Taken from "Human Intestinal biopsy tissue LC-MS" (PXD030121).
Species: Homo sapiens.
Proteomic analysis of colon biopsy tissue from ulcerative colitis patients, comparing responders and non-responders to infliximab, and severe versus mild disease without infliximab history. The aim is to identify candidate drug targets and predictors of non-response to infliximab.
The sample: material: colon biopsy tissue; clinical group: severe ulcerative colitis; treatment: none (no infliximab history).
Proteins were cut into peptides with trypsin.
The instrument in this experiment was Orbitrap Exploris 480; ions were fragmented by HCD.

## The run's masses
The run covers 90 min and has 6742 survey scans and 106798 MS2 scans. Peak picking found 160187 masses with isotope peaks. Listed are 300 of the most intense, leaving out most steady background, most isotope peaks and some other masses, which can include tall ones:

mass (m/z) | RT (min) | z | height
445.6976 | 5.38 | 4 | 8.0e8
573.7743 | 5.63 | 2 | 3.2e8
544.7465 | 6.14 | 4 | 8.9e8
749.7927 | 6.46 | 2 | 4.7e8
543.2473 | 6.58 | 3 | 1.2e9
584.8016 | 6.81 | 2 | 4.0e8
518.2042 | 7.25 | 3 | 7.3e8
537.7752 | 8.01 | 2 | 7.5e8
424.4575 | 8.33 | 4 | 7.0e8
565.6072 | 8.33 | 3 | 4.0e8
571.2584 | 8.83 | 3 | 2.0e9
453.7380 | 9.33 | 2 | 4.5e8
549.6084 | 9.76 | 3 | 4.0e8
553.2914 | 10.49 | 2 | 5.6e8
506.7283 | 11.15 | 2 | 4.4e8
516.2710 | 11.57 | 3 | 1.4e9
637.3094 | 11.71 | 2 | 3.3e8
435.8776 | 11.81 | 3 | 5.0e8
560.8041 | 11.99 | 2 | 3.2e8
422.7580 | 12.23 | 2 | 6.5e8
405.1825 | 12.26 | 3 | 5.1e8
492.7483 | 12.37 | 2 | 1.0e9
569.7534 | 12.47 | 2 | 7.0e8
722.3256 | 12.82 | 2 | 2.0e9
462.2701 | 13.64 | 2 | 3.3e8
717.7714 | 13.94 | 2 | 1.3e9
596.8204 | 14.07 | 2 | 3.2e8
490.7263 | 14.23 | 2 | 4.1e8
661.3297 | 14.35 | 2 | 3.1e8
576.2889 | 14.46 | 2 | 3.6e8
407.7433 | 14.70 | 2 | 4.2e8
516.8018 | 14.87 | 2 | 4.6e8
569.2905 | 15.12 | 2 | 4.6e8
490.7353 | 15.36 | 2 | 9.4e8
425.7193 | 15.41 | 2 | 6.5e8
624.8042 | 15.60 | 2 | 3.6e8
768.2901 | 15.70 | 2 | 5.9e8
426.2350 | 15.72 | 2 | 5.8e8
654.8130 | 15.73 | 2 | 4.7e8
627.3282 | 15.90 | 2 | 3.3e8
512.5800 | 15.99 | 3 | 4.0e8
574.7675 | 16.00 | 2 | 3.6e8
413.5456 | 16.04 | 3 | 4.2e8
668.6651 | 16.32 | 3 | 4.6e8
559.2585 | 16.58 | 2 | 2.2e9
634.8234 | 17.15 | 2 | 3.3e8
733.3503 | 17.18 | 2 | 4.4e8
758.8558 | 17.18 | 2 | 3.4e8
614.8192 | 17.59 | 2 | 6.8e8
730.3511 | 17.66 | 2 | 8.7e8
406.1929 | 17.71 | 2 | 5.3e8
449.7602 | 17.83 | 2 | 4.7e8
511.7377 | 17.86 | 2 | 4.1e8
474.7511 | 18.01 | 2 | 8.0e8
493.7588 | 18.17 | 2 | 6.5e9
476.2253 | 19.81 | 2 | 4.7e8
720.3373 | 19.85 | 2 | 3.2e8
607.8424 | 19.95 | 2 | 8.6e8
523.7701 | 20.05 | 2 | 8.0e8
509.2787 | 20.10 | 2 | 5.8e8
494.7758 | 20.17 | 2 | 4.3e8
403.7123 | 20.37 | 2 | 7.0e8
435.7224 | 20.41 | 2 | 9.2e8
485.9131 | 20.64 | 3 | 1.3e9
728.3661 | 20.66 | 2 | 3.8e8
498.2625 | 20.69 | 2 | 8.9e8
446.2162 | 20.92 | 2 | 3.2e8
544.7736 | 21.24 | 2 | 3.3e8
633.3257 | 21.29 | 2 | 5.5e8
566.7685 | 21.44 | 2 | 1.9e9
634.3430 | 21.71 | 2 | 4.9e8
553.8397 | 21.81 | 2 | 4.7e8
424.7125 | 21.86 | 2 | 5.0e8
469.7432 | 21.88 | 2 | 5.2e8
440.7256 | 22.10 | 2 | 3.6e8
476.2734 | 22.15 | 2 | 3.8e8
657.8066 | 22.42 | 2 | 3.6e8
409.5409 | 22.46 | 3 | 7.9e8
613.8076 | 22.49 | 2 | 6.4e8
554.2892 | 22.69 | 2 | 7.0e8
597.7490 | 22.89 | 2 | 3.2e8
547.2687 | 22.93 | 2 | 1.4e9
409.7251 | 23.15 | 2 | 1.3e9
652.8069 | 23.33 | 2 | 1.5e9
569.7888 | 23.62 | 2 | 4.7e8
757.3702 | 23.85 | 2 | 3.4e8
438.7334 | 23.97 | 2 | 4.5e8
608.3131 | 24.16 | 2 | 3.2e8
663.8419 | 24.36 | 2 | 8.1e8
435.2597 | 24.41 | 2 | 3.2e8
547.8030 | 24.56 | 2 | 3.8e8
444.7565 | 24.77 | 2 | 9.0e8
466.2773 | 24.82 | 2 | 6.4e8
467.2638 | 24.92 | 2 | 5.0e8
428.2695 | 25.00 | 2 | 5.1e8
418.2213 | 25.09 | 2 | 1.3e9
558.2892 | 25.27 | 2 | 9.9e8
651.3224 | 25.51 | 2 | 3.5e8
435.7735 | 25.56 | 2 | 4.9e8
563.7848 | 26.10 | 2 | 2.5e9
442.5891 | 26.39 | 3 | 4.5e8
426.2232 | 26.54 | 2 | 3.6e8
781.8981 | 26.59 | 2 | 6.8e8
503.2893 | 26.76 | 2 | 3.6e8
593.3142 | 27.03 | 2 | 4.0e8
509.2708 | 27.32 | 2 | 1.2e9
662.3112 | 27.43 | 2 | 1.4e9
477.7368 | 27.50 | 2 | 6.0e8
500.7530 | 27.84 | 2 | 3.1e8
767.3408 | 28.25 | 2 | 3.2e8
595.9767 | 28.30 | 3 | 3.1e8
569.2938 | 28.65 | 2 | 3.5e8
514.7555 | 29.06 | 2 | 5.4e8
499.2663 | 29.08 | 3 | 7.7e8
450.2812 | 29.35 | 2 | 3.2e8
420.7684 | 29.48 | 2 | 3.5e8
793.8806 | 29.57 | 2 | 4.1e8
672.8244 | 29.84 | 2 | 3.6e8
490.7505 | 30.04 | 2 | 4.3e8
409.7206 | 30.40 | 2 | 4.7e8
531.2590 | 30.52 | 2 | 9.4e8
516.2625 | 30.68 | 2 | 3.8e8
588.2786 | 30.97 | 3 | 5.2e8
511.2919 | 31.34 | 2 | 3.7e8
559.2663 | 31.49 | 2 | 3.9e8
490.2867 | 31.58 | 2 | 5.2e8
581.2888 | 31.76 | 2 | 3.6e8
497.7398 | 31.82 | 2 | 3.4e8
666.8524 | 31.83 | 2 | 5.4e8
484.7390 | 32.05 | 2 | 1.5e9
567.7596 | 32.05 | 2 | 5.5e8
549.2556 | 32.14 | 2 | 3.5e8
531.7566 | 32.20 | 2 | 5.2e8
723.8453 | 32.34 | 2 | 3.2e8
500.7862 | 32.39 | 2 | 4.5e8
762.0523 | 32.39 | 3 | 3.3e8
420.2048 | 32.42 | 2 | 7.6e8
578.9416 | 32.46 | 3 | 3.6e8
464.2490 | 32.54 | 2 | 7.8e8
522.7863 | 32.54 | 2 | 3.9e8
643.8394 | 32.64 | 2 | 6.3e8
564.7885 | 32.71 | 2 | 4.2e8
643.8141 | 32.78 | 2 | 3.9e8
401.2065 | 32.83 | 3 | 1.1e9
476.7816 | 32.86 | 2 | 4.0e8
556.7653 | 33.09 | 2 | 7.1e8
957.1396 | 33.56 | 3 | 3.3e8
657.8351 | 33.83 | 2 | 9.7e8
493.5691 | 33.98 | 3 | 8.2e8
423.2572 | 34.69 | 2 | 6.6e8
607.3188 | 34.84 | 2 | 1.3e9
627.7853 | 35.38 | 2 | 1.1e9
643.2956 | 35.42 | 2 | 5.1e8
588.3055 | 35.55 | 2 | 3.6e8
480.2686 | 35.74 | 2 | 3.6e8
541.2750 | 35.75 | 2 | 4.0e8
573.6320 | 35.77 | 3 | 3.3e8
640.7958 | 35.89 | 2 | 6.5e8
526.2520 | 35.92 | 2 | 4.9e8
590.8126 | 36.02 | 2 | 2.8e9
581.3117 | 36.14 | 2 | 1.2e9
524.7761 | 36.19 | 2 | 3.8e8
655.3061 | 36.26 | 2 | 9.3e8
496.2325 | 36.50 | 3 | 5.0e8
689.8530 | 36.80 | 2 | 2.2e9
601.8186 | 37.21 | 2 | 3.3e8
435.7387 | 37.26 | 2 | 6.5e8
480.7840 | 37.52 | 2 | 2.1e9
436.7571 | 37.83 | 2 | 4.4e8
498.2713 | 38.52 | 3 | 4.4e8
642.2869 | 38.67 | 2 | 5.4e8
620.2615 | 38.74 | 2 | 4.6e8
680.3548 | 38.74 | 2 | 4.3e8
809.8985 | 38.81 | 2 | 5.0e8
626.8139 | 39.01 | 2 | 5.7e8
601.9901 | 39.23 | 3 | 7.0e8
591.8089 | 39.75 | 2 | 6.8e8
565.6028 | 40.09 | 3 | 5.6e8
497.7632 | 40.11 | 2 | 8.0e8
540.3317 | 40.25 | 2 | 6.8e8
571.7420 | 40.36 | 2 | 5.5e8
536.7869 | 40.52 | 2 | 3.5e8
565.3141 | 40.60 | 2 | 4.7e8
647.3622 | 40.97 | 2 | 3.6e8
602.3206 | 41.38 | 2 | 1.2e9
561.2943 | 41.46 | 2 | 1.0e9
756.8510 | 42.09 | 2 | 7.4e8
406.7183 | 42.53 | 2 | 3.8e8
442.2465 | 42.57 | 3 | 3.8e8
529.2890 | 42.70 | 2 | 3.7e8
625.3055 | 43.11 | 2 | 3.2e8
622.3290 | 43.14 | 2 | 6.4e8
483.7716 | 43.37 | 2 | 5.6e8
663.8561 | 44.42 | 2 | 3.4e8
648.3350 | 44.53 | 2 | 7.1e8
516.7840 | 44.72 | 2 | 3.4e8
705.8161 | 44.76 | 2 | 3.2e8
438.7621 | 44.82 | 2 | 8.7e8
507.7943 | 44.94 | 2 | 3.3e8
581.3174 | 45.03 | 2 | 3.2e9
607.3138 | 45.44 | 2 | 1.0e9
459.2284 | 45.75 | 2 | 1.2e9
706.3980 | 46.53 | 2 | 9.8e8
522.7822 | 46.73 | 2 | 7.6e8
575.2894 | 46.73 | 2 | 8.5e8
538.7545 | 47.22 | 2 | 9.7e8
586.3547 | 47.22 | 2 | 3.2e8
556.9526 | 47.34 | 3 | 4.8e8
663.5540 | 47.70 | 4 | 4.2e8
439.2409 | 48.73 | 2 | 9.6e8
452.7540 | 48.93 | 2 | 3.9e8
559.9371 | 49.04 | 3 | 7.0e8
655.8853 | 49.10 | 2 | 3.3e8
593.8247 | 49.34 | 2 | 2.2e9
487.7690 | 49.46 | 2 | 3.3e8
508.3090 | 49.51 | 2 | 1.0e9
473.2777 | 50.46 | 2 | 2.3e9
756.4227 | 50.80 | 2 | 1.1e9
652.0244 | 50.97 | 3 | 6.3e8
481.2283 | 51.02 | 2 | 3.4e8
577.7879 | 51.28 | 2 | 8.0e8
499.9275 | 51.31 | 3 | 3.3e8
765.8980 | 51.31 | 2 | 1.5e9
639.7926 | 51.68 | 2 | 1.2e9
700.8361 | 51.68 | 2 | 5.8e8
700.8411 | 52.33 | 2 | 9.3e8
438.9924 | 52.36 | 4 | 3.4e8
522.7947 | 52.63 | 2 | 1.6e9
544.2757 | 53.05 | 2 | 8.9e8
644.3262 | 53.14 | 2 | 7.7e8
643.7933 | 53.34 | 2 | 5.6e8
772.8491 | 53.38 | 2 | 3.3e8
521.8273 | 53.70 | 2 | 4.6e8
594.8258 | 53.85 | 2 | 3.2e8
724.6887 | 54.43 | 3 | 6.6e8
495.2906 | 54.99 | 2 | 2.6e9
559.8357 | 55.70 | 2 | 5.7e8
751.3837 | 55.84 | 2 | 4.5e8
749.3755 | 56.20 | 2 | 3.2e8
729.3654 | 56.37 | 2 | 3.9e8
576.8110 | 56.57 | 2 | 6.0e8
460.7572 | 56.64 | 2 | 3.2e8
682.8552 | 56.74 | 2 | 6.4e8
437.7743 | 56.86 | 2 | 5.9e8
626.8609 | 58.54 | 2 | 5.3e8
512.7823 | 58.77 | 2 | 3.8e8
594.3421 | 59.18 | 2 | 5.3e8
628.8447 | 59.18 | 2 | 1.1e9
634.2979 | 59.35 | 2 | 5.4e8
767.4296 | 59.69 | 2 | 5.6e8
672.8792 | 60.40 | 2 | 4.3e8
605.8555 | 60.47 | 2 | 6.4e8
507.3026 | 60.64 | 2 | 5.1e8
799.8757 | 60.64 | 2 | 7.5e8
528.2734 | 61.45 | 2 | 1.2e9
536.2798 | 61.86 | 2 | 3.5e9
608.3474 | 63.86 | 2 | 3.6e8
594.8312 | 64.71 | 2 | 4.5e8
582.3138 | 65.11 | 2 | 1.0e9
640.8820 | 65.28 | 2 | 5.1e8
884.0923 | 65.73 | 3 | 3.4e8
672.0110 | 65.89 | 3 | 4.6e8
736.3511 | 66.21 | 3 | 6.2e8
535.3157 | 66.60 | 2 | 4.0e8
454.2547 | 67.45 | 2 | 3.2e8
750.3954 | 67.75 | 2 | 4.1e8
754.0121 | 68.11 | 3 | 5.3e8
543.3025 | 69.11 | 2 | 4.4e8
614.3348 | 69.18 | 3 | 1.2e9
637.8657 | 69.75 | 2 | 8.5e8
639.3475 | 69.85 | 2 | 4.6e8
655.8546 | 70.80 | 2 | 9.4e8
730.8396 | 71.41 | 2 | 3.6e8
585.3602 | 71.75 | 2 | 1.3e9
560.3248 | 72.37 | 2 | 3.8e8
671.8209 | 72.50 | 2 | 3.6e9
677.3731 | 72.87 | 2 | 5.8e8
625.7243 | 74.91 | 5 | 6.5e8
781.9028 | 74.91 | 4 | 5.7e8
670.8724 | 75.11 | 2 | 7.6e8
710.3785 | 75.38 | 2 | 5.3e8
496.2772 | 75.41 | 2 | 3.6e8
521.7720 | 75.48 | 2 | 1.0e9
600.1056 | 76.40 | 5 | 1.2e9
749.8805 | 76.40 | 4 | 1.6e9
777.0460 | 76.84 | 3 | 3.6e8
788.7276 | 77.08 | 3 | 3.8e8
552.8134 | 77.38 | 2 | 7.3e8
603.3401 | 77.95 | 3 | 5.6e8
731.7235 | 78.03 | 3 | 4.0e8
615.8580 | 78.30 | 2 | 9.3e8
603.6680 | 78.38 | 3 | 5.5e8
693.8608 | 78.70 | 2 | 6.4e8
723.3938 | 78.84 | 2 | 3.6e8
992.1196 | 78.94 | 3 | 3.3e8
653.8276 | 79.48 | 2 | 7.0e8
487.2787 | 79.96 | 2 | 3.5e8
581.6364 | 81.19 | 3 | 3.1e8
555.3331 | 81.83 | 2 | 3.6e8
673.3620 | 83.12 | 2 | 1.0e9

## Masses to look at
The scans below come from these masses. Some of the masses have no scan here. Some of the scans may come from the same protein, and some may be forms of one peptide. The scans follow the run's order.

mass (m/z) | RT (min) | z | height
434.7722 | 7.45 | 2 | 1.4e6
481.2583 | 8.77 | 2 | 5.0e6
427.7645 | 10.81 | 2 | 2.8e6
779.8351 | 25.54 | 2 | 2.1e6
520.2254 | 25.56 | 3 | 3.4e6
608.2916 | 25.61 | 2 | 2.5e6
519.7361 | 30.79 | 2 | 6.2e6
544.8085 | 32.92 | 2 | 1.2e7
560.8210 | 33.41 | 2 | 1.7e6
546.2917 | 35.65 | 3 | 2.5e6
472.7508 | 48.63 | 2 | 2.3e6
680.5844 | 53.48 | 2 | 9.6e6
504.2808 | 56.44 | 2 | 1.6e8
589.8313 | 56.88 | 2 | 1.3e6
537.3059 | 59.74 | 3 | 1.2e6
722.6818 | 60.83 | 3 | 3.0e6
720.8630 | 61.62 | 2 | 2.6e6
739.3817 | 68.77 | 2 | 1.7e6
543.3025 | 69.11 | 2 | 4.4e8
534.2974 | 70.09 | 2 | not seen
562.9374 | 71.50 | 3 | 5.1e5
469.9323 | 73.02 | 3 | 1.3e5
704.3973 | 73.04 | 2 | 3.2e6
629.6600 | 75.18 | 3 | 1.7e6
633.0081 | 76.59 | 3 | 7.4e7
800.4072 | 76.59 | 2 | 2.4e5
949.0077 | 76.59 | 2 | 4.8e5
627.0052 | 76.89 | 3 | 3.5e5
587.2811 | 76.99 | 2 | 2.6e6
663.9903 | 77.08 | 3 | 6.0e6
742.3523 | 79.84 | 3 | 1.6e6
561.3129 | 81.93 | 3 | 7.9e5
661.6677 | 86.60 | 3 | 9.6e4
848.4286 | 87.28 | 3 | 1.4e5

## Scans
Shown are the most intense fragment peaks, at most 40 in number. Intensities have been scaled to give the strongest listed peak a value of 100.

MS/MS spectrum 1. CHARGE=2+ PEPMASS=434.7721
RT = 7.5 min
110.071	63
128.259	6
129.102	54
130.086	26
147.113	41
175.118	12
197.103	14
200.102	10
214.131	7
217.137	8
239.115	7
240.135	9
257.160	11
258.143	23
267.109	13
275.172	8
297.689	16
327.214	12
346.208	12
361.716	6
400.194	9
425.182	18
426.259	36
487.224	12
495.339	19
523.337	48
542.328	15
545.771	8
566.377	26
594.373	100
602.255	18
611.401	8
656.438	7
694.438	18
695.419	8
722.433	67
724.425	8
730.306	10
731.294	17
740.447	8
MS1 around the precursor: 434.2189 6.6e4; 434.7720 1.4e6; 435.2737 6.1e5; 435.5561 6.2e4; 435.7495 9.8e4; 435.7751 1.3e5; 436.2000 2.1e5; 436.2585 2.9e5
Matched peaks:
147.11  y1
275.17  y2
346.21  y3
542.33  y5
214.13  b2
327.21  b3
523.34  b5
594.37  b6
297.69  b6++
722.43  b7
361.72  b7++
129.10  y1-H2O
130.09  y1-NH3
257.16  y2-H2O
258.14  y2-NH3
197.10  b2-NH3
495.34  a5
566.38  a6
694.44  a7
426.26  prec-NH3++
200.10  int(AQ)
Suggested sequence: GRIPVAQK
P(correct): 98%
From: Myeloid cell nuclear differentiation antigen (MNDA, P41218)

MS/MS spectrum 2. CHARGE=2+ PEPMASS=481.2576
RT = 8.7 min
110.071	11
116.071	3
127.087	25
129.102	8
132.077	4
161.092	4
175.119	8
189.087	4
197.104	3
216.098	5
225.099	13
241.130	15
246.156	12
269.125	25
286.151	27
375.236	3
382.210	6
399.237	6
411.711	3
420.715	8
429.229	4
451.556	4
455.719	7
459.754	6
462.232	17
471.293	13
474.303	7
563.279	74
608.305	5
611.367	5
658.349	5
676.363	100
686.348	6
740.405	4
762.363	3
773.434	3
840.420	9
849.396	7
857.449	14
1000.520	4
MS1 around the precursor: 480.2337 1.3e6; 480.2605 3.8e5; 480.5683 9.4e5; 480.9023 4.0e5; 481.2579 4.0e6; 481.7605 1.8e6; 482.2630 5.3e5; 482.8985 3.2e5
Matched peaks:
175.12  y1
246.16  y2
462.23  y4
563.28  y5
676.36  y6
286.15  b2
399.24  b3
658.35  y6-H2O
269.13  b2-NH3
382.21  b3-NH3
161.09  int(TS-CO)
189.09  int(TS)
Suggested sequence: NK[Carbamyl]LTSEAR
P(correct): 85%
From: Myeloid cell nuclear differentiation antigen (MNDA, P41218)

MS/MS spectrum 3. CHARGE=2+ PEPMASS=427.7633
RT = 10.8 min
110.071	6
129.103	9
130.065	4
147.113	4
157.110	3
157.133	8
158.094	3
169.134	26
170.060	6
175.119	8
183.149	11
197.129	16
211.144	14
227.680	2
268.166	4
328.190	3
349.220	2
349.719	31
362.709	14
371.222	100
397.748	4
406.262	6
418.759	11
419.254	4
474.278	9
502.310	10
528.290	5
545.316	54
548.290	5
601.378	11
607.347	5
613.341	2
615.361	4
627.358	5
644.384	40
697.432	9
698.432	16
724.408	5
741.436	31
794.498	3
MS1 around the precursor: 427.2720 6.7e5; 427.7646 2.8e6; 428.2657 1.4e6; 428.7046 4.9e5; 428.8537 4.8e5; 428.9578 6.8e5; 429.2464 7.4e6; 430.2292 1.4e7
Matched peaks:
175.12  y1
474.28  y3
545.32  y4
644.38  y5
741.44  y6
371.22  y6++
211.14  b2
157.11  y1-H2O
158.09  y1-NH3
528.29  y4-NH3
627.36  y5-NH3
724.41  y6-NH3
362.71  y6-NH3++
183.15  a2
418.76  prec-H2O++
419.25  prec-NH3++
169.13  int(PV-CO)
197.13  int(PV)
268.17  int(PVA)
Suggested sequence: IPVAQK[Carbamyl]R
P(correct): 90%
From: Myeloid cell nuclear differentiation antigen (MNDA, P41218)

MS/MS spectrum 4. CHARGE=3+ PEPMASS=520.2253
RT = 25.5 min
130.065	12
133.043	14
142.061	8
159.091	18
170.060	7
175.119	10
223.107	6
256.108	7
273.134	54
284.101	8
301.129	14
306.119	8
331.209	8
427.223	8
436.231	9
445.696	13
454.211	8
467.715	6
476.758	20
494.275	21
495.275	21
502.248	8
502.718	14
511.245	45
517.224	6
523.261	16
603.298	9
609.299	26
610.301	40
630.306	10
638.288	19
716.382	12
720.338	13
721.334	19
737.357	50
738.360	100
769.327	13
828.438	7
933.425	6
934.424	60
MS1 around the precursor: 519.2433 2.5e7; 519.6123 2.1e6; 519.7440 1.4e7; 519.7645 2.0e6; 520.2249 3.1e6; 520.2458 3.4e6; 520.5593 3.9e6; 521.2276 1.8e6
Matched peaks:
175.12  y1
436.23  y4
523.26  y5
638.29  y6
769.33  y7
517.22  b5
630.31  b6
133.04  imm. C(cam)
Suggested sequence: DKESGIC[Carbamidomethyl]MDSGGFR
P(correct): 90%
From: Secernin-2 (SCRN2, Q96FV2)
Probably mixed in: NWQDYGVR (2+), giving b2 301.13, y3 331.21, y4 494.28, y5 609.30, y6 737.36

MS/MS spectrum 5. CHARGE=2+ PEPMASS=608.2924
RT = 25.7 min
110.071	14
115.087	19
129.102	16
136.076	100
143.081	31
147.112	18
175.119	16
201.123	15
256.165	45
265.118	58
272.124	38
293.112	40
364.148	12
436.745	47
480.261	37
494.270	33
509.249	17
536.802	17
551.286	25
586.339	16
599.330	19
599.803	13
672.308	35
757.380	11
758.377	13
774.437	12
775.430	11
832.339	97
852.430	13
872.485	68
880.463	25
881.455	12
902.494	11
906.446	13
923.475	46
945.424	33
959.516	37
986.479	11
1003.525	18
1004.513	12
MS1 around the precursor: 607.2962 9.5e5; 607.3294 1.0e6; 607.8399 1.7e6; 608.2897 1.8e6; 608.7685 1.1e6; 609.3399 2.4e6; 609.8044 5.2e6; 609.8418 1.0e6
Matched peaks:
147.11  y1
852.43  y6
923.48  y7
293.11  b2
364.15  b3
129.10  y1-H2O
906.45  y7-NH3
265.12  a2
272.12  int(EAA)
136.08  imm. Y
Suggested sequence: YEAANWK[Carbamyl]YK
P(correct): 40%
From: Proteasome subunit alpha type-6 (PSMA6, P60900), if the peptide is right

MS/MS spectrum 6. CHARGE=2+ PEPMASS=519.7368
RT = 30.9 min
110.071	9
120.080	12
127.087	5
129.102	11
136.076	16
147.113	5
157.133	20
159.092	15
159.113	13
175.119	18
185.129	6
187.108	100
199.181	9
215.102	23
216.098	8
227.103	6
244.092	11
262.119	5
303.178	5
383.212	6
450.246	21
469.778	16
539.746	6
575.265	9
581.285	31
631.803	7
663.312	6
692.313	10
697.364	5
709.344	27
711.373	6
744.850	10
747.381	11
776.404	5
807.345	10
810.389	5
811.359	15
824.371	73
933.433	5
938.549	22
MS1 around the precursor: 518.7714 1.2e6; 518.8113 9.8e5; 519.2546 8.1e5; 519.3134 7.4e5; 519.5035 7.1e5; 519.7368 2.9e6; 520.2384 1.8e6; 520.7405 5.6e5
Matched peaks:
175.12  y1
303.18  y2
450.25  y3
581.29  y4
709.34  y5
824.37  y6
215.10  b2
692.31  y5-NH3
807.35  y6-NH3
187.11  a2
216.10  int(DQ-CO)
244.09  int(DQ)
120.08  imm. F
Suggested sequence: DVDQMFQR
P(correct): 99%
From: Guanylate-binding protein 2 (GBP2, P32456)

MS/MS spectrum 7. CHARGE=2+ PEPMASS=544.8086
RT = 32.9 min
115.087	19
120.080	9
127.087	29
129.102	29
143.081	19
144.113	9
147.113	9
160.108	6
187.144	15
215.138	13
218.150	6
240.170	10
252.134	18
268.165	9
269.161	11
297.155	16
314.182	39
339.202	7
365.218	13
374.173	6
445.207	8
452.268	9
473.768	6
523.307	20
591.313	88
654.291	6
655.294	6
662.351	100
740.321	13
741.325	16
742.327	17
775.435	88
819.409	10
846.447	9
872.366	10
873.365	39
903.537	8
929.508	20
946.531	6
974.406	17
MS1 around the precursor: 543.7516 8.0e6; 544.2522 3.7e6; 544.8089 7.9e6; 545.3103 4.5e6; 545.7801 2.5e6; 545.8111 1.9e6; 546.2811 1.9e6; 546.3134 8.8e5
Matched peaks:
147.11  y1
218.15  y2
365.22  y3
591.31  y5
662.35  y6
775.44  y7
946.53  y8
473.77  y8++
143.08  b2
314.18  b3
129.10  y1-H2O
929.51  y8-NH3
297.16  b3-NH3
115.09  a2
374.17  int(PEF)
445.21  int(APEF)
120.08  imm. F
Suggested sequence: AAK[Carbamyl]LAPEFAK
P(correct): 90%
From: Peroxiredoxin-6 (PRDX6, P30041)

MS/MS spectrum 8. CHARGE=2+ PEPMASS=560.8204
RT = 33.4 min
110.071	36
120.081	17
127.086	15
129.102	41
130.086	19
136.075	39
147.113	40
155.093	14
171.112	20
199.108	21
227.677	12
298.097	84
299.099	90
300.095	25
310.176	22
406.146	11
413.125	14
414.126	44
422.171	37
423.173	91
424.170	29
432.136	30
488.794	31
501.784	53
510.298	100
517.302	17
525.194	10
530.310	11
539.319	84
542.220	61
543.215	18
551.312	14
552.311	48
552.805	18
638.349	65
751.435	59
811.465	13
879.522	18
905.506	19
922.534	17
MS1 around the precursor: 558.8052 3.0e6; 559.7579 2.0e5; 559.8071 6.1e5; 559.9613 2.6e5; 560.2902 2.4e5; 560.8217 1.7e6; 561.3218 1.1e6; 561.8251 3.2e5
Matched peaks:
147.11  y1
310.18  y2
638.35  y5
751.44  y6
922.53  y7
510.30  y8++
199.11  b2
811.47  b7
129.10  y1-H2O
130.09  y1-NH3
905.51  y7-NH3
501.78  y8-NH3++
171.11  a2
552.31  prec-NH3++
136.08  imm. Y
Suggested sequence: TPK[Carbamyl]ISQLYK
P(correct): 90%
From: Myeloid cell nuclear differentiation antigen (MNDA, P41218)

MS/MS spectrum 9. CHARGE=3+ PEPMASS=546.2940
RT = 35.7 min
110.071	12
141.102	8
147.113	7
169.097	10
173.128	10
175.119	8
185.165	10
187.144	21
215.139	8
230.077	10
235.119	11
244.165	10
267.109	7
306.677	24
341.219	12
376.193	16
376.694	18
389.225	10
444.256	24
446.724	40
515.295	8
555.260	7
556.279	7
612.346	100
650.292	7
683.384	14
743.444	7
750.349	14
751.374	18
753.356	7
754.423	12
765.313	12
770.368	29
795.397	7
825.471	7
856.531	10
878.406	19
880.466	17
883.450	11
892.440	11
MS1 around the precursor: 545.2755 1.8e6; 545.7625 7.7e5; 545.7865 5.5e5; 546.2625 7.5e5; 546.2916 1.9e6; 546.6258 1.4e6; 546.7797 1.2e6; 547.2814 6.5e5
Matched peaks:
175.12  y1
444.26  y4
515.30  y5
612.35  y6
306.68  y6++
683.38  y7
754.42  y8
770.37  b7
883.45  b8
341.22  int(VGLA)
Suggested sequence: INQEEVGLAAPAPTAR
P(correct): 90%
From: Myeloid cell nuclear differentiation antigen (MNDA, P41218)

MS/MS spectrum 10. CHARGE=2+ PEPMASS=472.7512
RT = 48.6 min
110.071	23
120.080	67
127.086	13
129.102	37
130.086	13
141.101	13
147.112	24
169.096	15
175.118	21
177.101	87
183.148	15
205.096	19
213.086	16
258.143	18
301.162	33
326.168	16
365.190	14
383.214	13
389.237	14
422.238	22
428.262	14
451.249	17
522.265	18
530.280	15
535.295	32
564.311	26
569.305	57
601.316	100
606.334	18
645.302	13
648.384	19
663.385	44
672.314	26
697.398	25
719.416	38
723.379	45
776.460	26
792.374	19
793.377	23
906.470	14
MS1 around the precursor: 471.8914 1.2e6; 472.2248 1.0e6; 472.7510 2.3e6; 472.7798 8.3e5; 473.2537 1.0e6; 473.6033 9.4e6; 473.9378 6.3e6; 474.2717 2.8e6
Matched peaks:
147.11  y1
422.24  y3
569.31  y4
205.10  b2
129.10  y1-H2O
130.09  y1-NH3
258.14  y2-NH3
723.38  y5-NH3
177.10  a2
120.08  imm. F
Suggested sequence: GFK[Carbamyl]FFQK
P(correct): 85%
From: Polypyrimidine tract-binding protein 1 (PTBP1, P26599)

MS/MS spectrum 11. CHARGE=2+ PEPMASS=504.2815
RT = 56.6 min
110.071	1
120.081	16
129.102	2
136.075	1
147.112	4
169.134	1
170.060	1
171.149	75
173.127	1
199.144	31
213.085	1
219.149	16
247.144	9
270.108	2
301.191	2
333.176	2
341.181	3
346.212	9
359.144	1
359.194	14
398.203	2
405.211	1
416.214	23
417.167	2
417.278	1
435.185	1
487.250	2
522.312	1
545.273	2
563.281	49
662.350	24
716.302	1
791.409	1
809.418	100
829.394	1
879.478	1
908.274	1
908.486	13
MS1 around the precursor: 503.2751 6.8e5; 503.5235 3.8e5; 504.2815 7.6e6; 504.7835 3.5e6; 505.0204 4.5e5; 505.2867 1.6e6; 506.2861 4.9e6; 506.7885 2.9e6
Matched peaks:
147.11  y1
359.19  y3
416.21  y4
563.28  y5
662.35  y6
809.42  y7
405.21  y7++
908.49  y8
199.14  b2
346.21  b3
129.10  y1-H2O
341.18  y3-H2O
398.20  y4-H2O
545.27  y5-H2O
791.41  y7-H2O
171.15  a2
213.09  int(PD)
219.15  int(VF-CO)
247.14  int(VF)
270.11  int(GPD)
120.08  imm. F
Suggested sequence: VVFVFGPDK
P(correct): 99%
From: Peroxiredoxin-6 (PRDX6, P30041)

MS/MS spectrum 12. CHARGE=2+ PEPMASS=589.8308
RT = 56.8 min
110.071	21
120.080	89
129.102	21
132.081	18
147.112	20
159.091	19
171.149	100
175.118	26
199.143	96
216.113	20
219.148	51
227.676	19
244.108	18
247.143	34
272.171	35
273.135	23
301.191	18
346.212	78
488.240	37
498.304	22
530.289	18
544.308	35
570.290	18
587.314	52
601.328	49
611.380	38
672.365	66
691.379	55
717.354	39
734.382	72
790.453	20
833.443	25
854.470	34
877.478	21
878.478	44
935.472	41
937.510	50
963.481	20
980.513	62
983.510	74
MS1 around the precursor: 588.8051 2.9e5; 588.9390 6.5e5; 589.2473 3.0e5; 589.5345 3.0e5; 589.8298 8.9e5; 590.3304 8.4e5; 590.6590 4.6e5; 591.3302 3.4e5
Relative to scan 11, this peptide measures about 171.10 Da heavier. The peaks in common include that scan's b2, b3 and y1. Moved by the same mass: that scan's y3 to 530.29 (y4 here), y4 to 587.31 (y5 here), y5 to 734.38 (y6 here), y6 to 833.44 (y7 here), y7 to 980.51 (y8 here).
Matched peaks:
147.11  y1
530.29  y4
587.31  y5
734.38  y6
833.44  y7
980.51  y8
199.14  b2
346.21  b3
129.10  y1-H2O
301.19  y2-NH3
570.29  y5-NH3
717.35  y6-NH3
963.48  y8-NH3
171.15  a2
219.15  int(VF-CO)
247.14  int(VF)
120.08  imm. F
Suggested sequence: VVFVFGPDK[Carbamyl]K
P(correct): 90%
From: Peroxiredoxin-6 (PRDX6, P30041)

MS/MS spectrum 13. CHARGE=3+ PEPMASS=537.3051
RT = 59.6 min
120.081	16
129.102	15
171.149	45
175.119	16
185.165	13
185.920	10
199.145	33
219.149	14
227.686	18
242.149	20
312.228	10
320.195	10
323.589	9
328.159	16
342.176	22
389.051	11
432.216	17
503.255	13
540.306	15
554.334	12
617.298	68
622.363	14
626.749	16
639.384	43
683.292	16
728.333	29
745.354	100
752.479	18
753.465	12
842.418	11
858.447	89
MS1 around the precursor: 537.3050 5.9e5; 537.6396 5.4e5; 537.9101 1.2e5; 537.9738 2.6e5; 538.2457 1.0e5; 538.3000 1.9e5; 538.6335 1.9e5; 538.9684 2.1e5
Matched peaks:
175.12  y1
432.22  y3
503.26  y4
617.30  y5
745.35  y6
858.45  y7
199.15  b2
312.23  b3
639.38  b6
752.48  b7
728.33  y6-NH3
622.36  b6-NH3
171.15  a2
242.15  int(LQ)
328.16  int(VNN)
342.18  int(NNI)
Suggested sequence: VVLVNNILQNAQER
P(correct): 99%
From: SNARE-associated protein Snapin (SNAPIN, O95295)

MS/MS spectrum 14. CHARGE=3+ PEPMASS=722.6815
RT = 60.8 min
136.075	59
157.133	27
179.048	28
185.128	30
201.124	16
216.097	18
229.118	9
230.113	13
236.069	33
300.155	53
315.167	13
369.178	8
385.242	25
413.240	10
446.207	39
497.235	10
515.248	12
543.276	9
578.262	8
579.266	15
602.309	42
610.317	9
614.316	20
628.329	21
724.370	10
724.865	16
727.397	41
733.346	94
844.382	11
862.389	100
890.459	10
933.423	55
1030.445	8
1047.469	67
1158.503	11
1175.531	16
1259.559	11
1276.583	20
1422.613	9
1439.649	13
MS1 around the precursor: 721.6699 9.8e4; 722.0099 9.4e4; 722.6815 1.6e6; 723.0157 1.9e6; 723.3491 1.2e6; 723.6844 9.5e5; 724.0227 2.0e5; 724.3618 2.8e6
Matched peaks:
179.05  y1
236.07  y2
446.21  y4
602.31  y5
733.35  y6
862.39  y7
933.42  y8
1047.47  y9
1175.53  y10
1276.58  y11
1439.65  y12
185.13  b2
300.16  b3
413.24  b4
628.33  b6
727.40  b7
890.46  b8
844.38  y7-H2O
1030.45  y9-NH3
1158.50  y10-NH3
579.27  y10-H2O++
1259.56  y11-NH3
1422.61  y12-NH3
610.32  b6-H2O
157.13  a2
385.24  a4
201.12  int(IS)
216.10  int(SQ)
229.12  int(DI)
230.11  int(TQ)
315.17  int(SQV)
136.08  imm. Y
Suggested sequence: IADISQVYTQNAEMRPLGC[Carbamidomethyl]
P(correct): 99%
From: Proteasome subunit alpha type-6 (PSMA6, P60900)

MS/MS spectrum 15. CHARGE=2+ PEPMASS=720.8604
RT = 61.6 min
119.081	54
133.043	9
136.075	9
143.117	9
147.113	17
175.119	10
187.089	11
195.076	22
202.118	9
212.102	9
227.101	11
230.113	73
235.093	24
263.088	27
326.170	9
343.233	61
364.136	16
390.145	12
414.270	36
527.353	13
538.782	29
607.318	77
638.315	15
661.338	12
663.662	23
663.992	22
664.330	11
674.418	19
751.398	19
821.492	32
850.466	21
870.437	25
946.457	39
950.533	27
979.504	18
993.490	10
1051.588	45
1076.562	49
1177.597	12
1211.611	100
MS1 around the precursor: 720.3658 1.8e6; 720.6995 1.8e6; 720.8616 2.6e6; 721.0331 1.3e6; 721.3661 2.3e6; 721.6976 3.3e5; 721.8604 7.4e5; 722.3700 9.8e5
Matched peaks:
147.11  y1
343.23  y3
414.27  y4
527.35  y5
674.42  y6
821.49  y7
950.53  y8
1051.59  y9
1211.61  y10
230.11  b2
390.15  b3
661.34  y11-H2O++
212.10  b2-H2O
202.12  a2
133.04  imm. C(cam)
Suggested sequence: TQC[Carbamidomethyl]TEFFLAPVK
P(correct): 99%
From: Isoform 2 of Synaptopodin-2 (SYNPO2, Q9UMS6-2) (or a close relative)
Probably mixed in: MMTPEVLAEAYGK (2+), giving b2 263.09, b3 364.14, y6 638.32, y7 751.40, y8 850.47, y9 979.50, y10 1076.56

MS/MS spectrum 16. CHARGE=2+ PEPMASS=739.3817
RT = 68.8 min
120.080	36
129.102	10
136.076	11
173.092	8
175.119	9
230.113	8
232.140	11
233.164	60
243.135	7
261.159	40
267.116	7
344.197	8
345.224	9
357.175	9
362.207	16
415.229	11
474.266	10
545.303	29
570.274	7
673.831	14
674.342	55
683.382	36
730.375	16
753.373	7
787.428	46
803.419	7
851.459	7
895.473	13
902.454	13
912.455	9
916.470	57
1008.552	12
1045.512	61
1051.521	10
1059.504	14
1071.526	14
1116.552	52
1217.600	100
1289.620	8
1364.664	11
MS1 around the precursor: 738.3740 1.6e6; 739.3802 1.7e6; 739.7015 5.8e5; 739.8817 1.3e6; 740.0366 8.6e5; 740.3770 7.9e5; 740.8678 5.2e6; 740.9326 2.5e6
Matched peaks:
175.12  y1
232.14  y2
345.22  y3
474.27  y4
545.30  y5
674.34  y6
787.43  y7
916.47  y8
1045.51  y9
1116.55  y10
1217.60  y11
1364.66  y12
261.16  b2
362.21  b3
673.83  y12-H2O++
344.20  b3-H2O
415.23  b4-H2O
233.16  a2
730.38  prec-H2O++
173.09  int(TA)
243.14  int(EL)
120.08  imm. F
Suggested sequence: IFTAEELEAEIGR
P(correct): 99%
From: Heat shock 70 kDa protein 13 (HSPA13, P48723)

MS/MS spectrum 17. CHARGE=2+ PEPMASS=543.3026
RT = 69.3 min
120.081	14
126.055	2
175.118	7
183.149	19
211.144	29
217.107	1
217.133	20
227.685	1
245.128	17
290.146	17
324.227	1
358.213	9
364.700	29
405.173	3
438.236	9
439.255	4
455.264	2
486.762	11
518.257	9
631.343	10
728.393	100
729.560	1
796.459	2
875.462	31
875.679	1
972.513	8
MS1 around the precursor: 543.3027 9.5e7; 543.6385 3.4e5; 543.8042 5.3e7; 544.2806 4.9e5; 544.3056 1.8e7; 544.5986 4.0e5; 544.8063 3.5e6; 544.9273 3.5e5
Matched peaks:
175.12  y1
290.15  y2
405.17  y3
518.26  y4
631.34  y5
728.39  y6
364.70  y6++
875.46  y7
438.24  y7++
972.51  y8
486.76  y8++
211.14  b2
358.21  b3
455.26  b4
796.46  b7
183.15  a2
217.13  int(PF-CO)
245.13  int(PF)
324.23  int(PII)
439.26  int(PIID)
120.08  imm. F
Suggested sequence: LPFPIIDDR
P(correct): 99%
From: Peroxiredoxin-6 (PRDX6, P30041)

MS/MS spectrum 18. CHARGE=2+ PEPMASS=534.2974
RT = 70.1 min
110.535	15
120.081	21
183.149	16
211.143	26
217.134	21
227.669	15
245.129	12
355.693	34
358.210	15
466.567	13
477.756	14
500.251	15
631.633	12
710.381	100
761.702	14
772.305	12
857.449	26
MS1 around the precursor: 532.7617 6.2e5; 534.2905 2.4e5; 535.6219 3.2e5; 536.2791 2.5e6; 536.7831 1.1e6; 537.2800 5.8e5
Matched peaks:
500.25  y4
710.38  y6
355.69  y6++
857.45  y7
477.76  y8++
211.14  b2
358.21  b3
183.15  a2
217.13  int(PF-CO)
245.13  int(PF)
120.08  imm. F
Suggested sequence: LPFPIID[Dehydrated]DR
P(correct): 45%
Close rivals: LPFPIIDD[Dehydrated]R (45%)
These differ only in where the modification sits.
From: Peroxiredoxin-6 (PRDX6, P30041)

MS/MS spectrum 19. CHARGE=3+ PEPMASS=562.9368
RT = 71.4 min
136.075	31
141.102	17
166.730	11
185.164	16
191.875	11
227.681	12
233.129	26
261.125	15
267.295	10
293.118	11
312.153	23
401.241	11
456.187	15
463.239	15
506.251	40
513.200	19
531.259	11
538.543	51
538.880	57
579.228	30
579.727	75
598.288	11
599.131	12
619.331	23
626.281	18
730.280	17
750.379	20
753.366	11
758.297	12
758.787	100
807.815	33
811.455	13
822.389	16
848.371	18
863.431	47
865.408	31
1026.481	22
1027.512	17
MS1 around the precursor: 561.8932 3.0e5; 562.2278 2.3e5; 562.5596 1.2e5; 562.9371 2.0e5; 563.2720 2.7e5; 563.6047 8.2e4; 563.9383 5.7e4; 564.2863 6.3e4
Matched peaks:
506.25  y3
619.33  y4
750.38  y5
865.41  y6
531.26  y8++
513.20  b4
626.28  b5
822.39  b7
848.37  y6-NH3
753.37  y12-H2O++
598.29  a5
312.15  int(PVD)
136.08  imm. Y
Suggested sequence: YGYEIPVDMLC[Carbamidomethyl]K[Carbamyl]R
P(correct): 90%
From: Proteasome subunit alpha type-6 (PSMA6, P60900)

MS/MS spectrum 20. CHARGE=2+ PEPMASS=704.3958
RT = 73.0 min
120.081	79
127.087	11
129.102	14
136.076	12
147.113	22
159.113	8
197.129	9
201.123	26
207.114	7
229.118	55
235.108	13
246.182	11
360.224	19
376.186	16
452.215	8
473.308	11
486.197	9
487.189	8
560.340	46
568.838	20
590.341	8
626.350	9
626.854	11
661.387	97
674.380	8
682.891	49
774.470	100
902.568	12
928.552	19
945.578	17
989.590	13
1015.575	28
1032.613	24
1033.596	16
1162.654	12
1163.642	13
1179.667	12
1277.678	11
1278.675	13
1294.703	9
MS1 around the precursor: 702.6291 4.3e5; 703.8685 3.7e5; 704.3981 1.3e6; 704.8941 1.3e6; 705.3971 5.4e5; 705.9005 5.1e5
Matched peaks:
147.11  y1
246.18  y2
360.22  y3
473.31  y4
560.34  y5
661.39  y6
774.47  y7
945.58  y8
1032.61  y9
1179.67  y10
590.34  y10++
1294.70  y11
229.12  b2
376.19  b3
129.10  y1-H2O
928.55  y8-NH3
1015.58  y9-NH3
1162.65  y10-NH3
1277.68  y11-NH3
201.12  a2
207.11  int(FS-CO)
235.11  int(FS)
120.08  imm. F
1278.68  y11-NH3 13C
Suggested sequence: IDFSK[Carbamyl]LTSLNVK
P(correct): 90%
From: Polypyrimidine tract-binding protein 1 (PTBP1, P26599) (or a close relative)

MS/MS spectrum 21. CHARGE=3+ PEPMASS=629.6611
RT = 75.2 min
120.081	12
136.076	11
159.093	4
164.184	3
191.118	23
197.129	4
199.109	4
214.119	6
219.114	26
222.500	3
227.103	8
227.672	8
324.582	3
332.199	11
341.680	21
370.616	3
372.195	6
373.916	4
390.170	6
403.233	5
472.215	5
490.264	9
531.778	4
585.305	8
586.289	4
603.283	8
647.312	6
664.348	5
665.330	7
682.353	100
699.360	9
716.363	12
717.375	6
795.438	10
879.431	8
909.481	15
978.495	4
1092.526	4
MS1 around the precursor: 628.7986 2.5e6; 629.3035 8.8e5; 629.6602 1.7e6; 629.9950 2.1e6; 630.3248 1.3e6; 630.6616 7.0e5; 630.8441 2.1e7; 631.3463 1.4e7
Matched peaks: none made
Suggested sequence: none found

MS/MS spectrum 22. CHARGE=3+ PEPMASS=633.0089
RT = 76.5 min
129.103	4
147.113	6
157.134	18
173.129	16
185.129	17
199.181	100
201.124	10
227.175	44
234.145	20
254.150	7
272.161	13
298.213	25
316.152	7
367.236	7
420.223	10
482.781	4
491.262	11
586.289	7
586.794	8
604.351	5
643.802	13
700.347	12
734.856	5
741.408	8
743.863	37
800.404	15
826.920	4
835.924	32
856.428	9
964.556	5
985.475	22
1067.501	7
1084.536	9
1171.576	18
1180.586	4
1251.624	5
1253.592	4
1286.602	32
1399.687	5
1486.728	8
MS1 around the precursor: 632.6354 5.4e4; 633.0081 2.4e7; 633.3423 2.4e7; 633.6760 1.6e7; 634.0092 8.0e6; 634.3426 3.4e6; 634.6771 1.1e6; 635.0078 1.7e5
Matched peaks:
147.11  y1
234.15  y2
420.22  y3
491.26  y4
604.35  y5
741.41  y6
856.43  y7
985.48  y8
1084.54  y9
1171.58  y10
586.29  y10++
1286.60  y11
643.80  y11++
1399.69  y12
700.35  y12++
1486.73  y13
743.86  y13++
800.40  y14++
835.92  y15++
227.18  b2
298.21  b3
129.10  y1-H2O
734.86  y13-H2O++
826.92  y15-H2O++
199.18  a2
157.13  int(IA-CO)
173.13  int(LS-CO)
185.13  int(IA)
201.12  int(LS)
254.15  int(ALS-H2O)
272.16  int(ALS)
316.15  int(SID)
586.79  y10++ 13C
Suggested sequence: LIALSIDSVEDHLAWSK
P(correct): 99%
From: Peroxiredoxin-6 (PRDX6, P30041)

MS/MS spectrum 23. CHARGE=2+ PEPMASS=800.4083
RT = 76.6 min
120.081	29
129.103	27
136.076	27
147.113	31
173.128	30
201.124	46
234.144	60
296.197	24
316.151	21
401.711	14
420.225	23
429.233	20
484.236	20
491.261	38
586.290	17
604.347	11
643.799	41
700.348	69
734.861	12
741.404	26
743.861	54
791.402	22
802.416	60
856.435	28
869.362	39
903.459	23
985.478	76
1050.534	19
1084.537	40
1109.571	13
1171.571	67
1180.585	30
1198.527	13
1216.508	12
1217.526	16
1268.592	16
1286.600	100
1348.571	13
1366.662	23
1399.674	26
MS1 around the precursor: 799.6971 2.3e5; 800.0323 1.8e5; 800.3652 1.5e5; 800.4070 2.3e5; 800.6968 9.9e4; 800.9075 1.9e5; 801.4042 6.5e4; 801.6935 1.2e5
Compared with scan 22, this peptide measures about 297.20 Da lighter. The two peak together, so the shorter may have broken off the longer in the ion source. The peaks in common include that scan's y9, y10, y10++, y11, y11++, y12, y12++ and y13++.
Matched peaks:
147.11  y1
234.14  y2
420.23  y3
491.26  y4
604.35  y5
741.40  y6
856.44  y7
985.48  y8
1084.54  y9
1171.57  y10
586.29  y10++
1286.60  y11
643.80  y11++
1399.67  y12
700.35  y12++
743.86  y13++
201.12  b2
429.23  b4
1180.59  b11
1366.66  b12
129.10  y1-H2O
484.24  y8-H2O++
1268.59  y11-H2O
734.86  y13-H2O++
296.20  b3-H2O
173.13  a2
791.40  prec-H2O++
316.15  int(SID)
Suggested sequence: LSIDSVEDHLAWSK
P(correct): 99%
From: Peroxiredoxin-6 (PRDX6, P30041)

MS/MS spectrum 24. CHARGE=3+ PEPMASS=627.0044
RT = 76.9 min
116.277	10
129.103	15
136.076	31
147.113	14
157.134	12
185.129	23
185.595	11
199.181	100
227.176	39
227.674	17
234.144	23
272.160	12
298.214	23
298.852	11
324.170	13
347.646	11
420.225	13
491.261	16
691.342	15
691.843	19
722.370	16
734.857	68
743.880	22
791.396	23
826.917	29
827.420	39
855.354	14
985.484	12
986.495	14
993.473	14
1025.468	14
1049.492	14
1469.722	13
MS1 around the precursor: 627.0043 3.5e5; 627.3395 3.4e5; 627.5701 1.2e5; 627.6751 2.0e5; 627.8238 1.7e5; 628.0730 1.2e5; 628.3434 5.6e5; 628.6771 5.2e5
Matched peaks:
147.11  y1
234.14  y2
420.23  y3
491.26  y4
985.48  y8
691.34  y12++
734.86  y13++
791.40  y14++
826.92  y15++
227.18  b2
298.21  b3
129.10  y1-H2O
199.18  a2
157.13  int(IA-CO)
185.13  int(IA)
272.16  int(ALS)
691.84  y12++ 13C
827.42  y15++ 13C
986.50  y8 13C
Suggested sequence: LIALSID[Dehydrated]SVEDHLAWSK
P(correct): 45%
Close rivals: LIALSIDS[Dehydrated]VEDHLAWSK (30%)
These differ only in where the modification sits.
From: Peroxiredoxin-6 (PRDX6, P30041), if the peptide is right

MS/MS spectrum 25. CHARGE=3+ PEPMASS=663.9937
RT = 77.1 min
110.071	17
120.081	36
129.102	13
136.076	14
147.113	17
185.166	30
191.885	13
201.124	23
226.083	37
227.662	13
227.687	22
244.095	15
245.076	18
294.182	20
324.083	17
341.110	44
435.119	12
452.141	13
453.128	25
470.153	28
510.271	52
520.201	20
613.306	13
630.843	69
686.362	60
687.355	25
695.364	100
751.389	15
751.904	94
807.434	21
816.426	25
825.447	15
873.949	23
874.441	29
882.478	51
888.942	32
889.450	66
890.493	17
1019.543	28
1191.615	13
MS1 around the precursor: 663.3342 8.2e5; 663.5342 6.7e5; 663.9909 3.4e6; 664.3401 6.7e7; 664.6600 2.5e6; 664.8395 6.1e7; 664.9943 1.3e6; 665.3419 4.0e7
Matched peaks:
147.11  y1
294.18  y2
613.31  y5
825.45  y7
882.48  y8
1019.54  y9
510.27  y9++
630.84  y12++
695.36  y13++
751.90  y14++
816.43  y15++
873.95  y16++
244.10  b2
129.10  y1-H2O
807.43  y7-H2O
686.36  y13-H2O++
226.08  b2-H2O
341.11  b3-H2O
470.15  b4-H2O
245.08  int(DE)
110.07  imm. H
120.08  imm. F
Suggested sequence: ENDEIEAGIHGLVSMTFK
P(correct): 99%
From: Oxaloacetate tautomerase FAHD1, mitochondrial (FAHD1, Q6P587)

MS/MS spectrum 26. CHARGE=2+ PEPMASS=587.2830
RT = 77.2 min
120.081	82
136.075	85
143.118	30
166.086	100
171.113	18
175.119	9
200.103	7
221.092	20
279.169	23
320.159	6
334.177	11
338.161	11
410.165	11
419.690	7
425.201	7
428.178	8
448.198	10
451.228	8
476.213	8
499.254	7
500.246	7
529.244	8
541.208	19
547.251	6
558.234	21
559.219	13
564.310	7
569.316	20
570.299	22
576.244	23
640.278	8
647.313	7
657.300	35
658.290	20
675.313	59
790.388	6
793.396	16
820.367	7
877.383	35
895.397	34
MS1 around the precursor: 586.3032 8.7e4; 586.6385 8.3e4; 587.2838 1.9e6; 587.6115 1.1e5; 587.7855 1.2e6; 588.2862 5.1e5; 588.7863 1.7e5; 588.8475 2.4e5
Matched peaks:
166.09  y1
279.17  y2
499.25  y4
200.10  b2
576.24  b6
675.31  b7
895.40  b9
428.18  b5-NH3
558.23  b6-H2O
559.22  b6-NH3
657.30  b7-H2O
658.29  b7-NH3
820.37  b8-H2O
877.38  b9-H2O
647.31  a7
143.12  int(GL-CO)
171.11  int(GL)
221.09  int(YG)
320.16  int(VYG)
334.18  int(YGL)
120.08  imm. F
136.08  imm. Y
Suggested sequence: QASGTMVYGLF
P(correct): 99%
From: Myeloid cell nuclear differentiation antigen (MNDA, P41218)

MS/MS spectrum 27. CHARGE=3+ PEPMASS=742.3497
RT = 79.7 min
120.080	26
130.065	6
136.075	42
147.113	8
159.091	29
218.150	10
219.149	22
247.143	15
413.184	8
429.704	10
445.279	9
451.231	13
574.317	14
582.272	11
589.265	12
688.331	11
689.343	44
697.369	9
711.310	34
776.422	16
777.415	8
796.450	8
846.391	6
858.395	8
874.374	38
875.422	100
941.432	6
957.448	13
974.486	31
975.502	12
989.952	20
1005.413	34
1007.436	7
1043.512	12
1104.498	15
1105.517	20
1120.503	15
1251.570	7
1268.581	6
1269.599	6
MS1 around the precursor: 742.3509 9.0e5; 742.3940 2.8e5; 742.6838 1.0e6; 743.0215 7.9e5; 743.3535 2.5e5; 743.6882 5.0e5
Matched peaks:
147.11  y1
218.15  y2
445.28  y4
574.32  y5
689.34  y6
875.42  y7
974.49  y8
1105.52  y9
1268.58  y10
941.43  y16++
989.95  y17++
247.14  b2
697.37  b7
957.45  b9
1120.50  b10
1251.57  b11
858.40  y7-NH3
429.70  y7-NH3++
219.15  a2
451.23  int(PPAAN)
582.27  int(PPAANM)
120.08  imm. F
136.08  imm. Y
159.09  imm. W
Suggested sequence: VFPPAANMEYMVWDENLAK
P(correct): 99%
From: Peptidase inhibitor 15 (PI15, O43692)

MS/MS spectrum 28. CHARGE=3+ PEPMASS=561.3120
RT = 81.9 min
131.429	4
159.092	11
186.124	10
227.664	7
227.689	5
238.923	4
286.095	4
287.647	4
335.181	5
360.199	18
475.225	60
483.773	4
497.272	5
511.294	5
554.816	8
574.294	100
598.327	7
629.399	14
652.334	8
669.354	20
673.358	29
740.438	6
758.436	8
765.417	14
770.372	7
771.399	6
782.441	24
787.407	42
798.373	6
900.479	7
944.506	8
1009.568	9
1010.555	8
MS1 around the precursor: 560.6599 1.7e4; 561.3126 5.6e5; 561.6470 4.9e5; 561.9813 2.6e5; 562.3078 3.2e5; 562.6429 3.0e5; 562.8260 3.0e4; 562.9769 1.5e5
Matched peaks:
360.20  y3
475.23  y4
574.29  y5
287.65  y5++
673.36  y6
787.41  y7
900.48  y8
598.33  b5
669.35  b6
335.18  b6++
782.44  b7
1009.57  b9
554.82  b10++
770.37  y7-NH3
652.33  b6-NH3
765.42  b7-NH3
497.27  int(PDLK[Carbamyl])
Suggested sequence: TPDLK[Carbamyl]ALLNVVDNAR
P(correct): 65%
Close rivals: [Carbamyl]-TPDLKALLNVVDNAR (20%)
These differ only in where the modification sits.
From: 5'-3' exonuclease PLD3 (PLD3, Q8IV08)

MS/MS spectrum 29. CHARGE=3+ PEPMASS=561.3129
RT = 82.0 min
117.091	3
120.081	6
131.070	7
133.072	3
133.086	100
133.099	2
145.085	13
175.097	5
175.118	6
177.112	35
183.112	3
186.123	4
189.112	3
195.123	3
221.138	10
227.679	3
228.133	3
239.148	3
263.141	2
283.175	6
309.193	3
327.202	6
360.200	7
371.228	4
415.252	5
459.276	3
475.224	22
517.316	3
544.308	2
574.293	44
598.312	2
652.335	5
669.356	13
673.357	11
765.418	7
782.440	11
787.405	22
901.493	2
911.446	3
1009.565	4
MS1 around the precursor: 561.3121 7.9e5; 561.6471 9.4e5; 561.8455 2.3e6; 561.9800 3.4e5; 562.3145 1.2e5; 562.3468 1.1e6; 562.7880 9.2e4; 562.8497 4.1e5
Matched peaks:
175.12  y1
360.20  y3
475.22  y4
574.29  y5
673.36  y6
787.41  y7
598.31  b5
669.36  b6
782.44  b7
1009.57  b9
652.34  b6-NH3
765.42  b7-NH3
327.20  int(LNV)
Suggested sequence: TPDLK[Carbamyl]ALLNVVDNAR
P(correct): 55%
Close rivals: [Carbamyl]-TPDLKALLNVVDNAR (30%)
These differ only in where the modification sits.
From: 5'-3' exonuclease PLD3 (PLD3, Q8IV08)

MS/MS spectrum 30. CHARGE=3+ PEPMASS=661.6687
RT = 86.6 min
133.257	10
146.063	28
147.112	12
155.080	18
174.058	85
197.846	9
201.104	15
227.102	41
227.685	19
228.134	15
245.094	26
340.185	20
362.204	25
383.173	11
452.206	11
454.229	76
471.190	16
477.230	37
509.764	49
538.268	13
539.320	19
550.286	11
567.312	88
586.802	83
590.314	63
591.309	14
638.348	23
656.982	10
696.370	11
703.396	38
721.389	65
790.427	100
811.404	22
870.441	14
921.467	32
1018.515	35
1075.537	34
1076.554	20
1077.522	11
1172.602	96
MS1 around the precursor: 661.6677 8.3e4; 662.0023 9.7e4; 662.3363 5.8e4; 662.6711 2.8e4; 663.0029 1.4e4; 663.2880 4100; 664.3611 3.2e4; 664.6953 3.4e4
Matched peaks:
147.11  y1
362.20  y3
477.23  y4
590.31  y5
703.40  y6
790.43  y7
921.47  y8
1018.52  y9
509.76  y9++
1075.54  y10
538.27  y10++
1172.60  y11
586.80  y11++
174.06  b1
245.09  b2
471.19  b4
811.40  b7
146.06  a1
155.08  int(PG)
227.10  int(PE)
228.13  int(IN)
340.19  int(PEI)
383.17  int(PGPM)
454.23  int(PEIN)
567.31  int(PEINL)
Suggested sequence: [Acetyl]-MAPEINLPGPMSLIDNTK
P(correct): 99%
From: Guanylate-binding protein 2 (GBP2, P32456)

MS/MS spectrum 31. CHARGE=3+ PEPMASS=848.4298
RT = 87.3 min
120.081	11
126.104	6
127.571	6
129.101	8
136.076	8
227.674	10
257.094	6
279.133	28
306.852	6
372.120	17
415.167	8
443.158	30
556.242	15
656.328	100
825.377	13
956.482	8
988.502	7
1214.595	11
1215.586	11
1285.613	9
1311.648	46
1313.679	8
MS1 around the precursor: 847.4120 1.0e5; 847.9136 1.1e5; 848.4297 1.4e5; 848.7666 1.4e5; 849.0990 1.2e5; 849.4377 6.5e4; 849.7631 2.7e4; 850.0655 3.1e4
Matched peaks:
988.50  y8
1214.60  y10
1311.65  y11
656.33  y11++
257.09  b2
372.12  b3
443.16  b4
556.24  b5
825.38  b8-H2O
136.08  imm. Y
Suggested sequence: C[Pyro-carbamidomethyl]LDAISSLLYLPPEQQTDDLLR
P(correct): 40%
From: 26S proteasome non-ATPase regulatory subunit 5 (PSMD5, Q16401), if the peptide is right

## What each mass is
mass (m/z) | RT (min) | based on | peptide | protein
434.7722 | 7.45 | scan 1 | GRIPVAQK | MNDA
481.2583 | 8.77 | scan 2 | NK[Carbamyl]LTSEAR | MNDA
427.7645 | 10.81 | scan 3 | IPVAQK[Carbamyl]R | MNDA
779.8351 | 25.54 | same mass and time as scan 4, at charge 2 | DKESGIC[Carbamidomethyl]MDSGGFR | SCRN2
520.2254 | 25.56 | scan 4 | DKESGIC[Carbamidomethyl]MDSGGFR | SCRN2
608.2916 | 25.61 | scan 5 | YEAANWK[Carbamyl]YK (only a guess) | PSMA6, if the peptide is right
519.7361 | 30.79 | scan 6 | DVDQMFQR | GBP2
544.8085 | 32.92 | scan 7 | AAK[Carbamyl]LAPEFAK | PRDX6
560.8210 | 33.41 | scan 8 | TPK[Carbamyl]ISQLYK | MNDA
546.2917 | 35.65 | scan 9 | INQEEVGLAAPAPTAR | MNDA
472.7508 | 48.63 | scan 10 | GFK[Carbamyl]FFQK | PTBP1
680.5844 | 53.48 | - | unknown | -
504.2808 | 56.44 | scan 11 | VVFVFGPDK | PRDX6
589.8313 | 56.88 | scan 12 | VVFVFGPDK[Carbamyl]K | PRDX6
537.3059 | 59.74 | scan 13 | VVLVNNILQNAQER | SNAPIN
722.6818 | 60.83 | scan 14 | IADISQVYTQNAEMRPLGC[Carbamidomethyl] | PSMA6
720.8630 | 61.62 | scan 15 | TQC[Carbamidomethyl]TEFFLAPVK | SYNPO2 (or a close relative)
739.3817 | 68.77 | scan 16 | IFTAEELEAEIGR | HSPA13
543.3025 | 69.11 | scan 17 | LPFPIIDDR | PRDX6
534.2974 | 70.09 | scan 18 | LPFPIID[Dehydrated]DR (site uncertain) | PRDX6
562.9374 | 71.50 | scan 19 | YGYEIPVDMLC[Carbamidomethyl]K[Carbamyl]R | PSMA6
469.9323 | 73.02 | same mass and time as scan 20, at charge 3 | IDFSK[Carbamyl]LTSLNVK | PTBP1 (or a close relative)
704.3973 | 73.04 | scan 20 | IDFSK[Carbamyl]LTSLNVK | PTBP1 (or a close relative)
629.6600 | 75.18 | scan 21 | unknown | -
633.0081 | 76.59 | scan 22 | LIALSIDSVEDHLAWSK | PRDX6
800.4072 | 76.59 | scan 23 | LSIDSVEDHLAWSK | PRDX6
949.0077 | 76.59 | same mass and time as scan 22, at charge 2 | LIALSIDSVEDHLAWSK | PRDX6
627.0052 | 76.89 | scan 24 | LIALSID[Dehydrated]SVEDHLAWSK (only a guess) | PRDX6, if the peptide is right
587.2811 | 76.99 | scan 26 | QASGTMVYGLF | MNDA
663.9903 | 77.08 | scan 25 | ENDEIEAGIHGLVSMTFK | FAHD1
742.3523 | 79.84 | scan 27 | VFPPAANMEYMVWDENLAK | PI15
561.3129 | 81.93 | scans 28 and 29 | TPDLK[Carbamyl]ALLNVVDNAR (site uncertain) | PLD3
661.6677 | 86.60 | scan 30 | [Acetyl]-MAPEINLPGPMSLIDNTK | GBP2
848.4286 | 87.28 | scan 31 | C[Pyro-carbamidomethyl]LDAISSLLYLPPEQQTDDLLR (only a guess) | PSMD5, if the peptide is right

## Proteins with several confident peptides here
- Scans 1, 2, 3, 8, 9 and 26: 6 peptides of Myeloid cell nuclear differentiation antigen (MNDA, P41218). These scans cover residues 104-136 and 306-325 of its 407 residues.
- Scans 6 and 30: 2 peptides of Guanylate-binding protein 2 (GBP2, P32456). These scans cover residues 1-18 and 373-380 of its 591 residues.
- Scans 7, 11, 12, 17, 18, 22 and 23: 6 peptides of Peroxiredoxin-6 (PRDX6, P30041). These scans cover residues 54-63, 68-84, 98-106 and 133-142 of its 224 residues. Scan 24 may belong here too.
- Scans 10 and 20: 2 peptides of Polypyrimidine tract-binding protein 1 (PTBP1, P26599). These scans cover residues 255-266 and 509-515 of its 557 residues. 1 of the peptides could also come from a close relative.
- Scans 14 and 19: 2 peptides of Proteasome subunit alpha type-6 (PSMA6, P60900). These scans cover residues 105-136 of its 246 residues. Scan 5 may belong here too.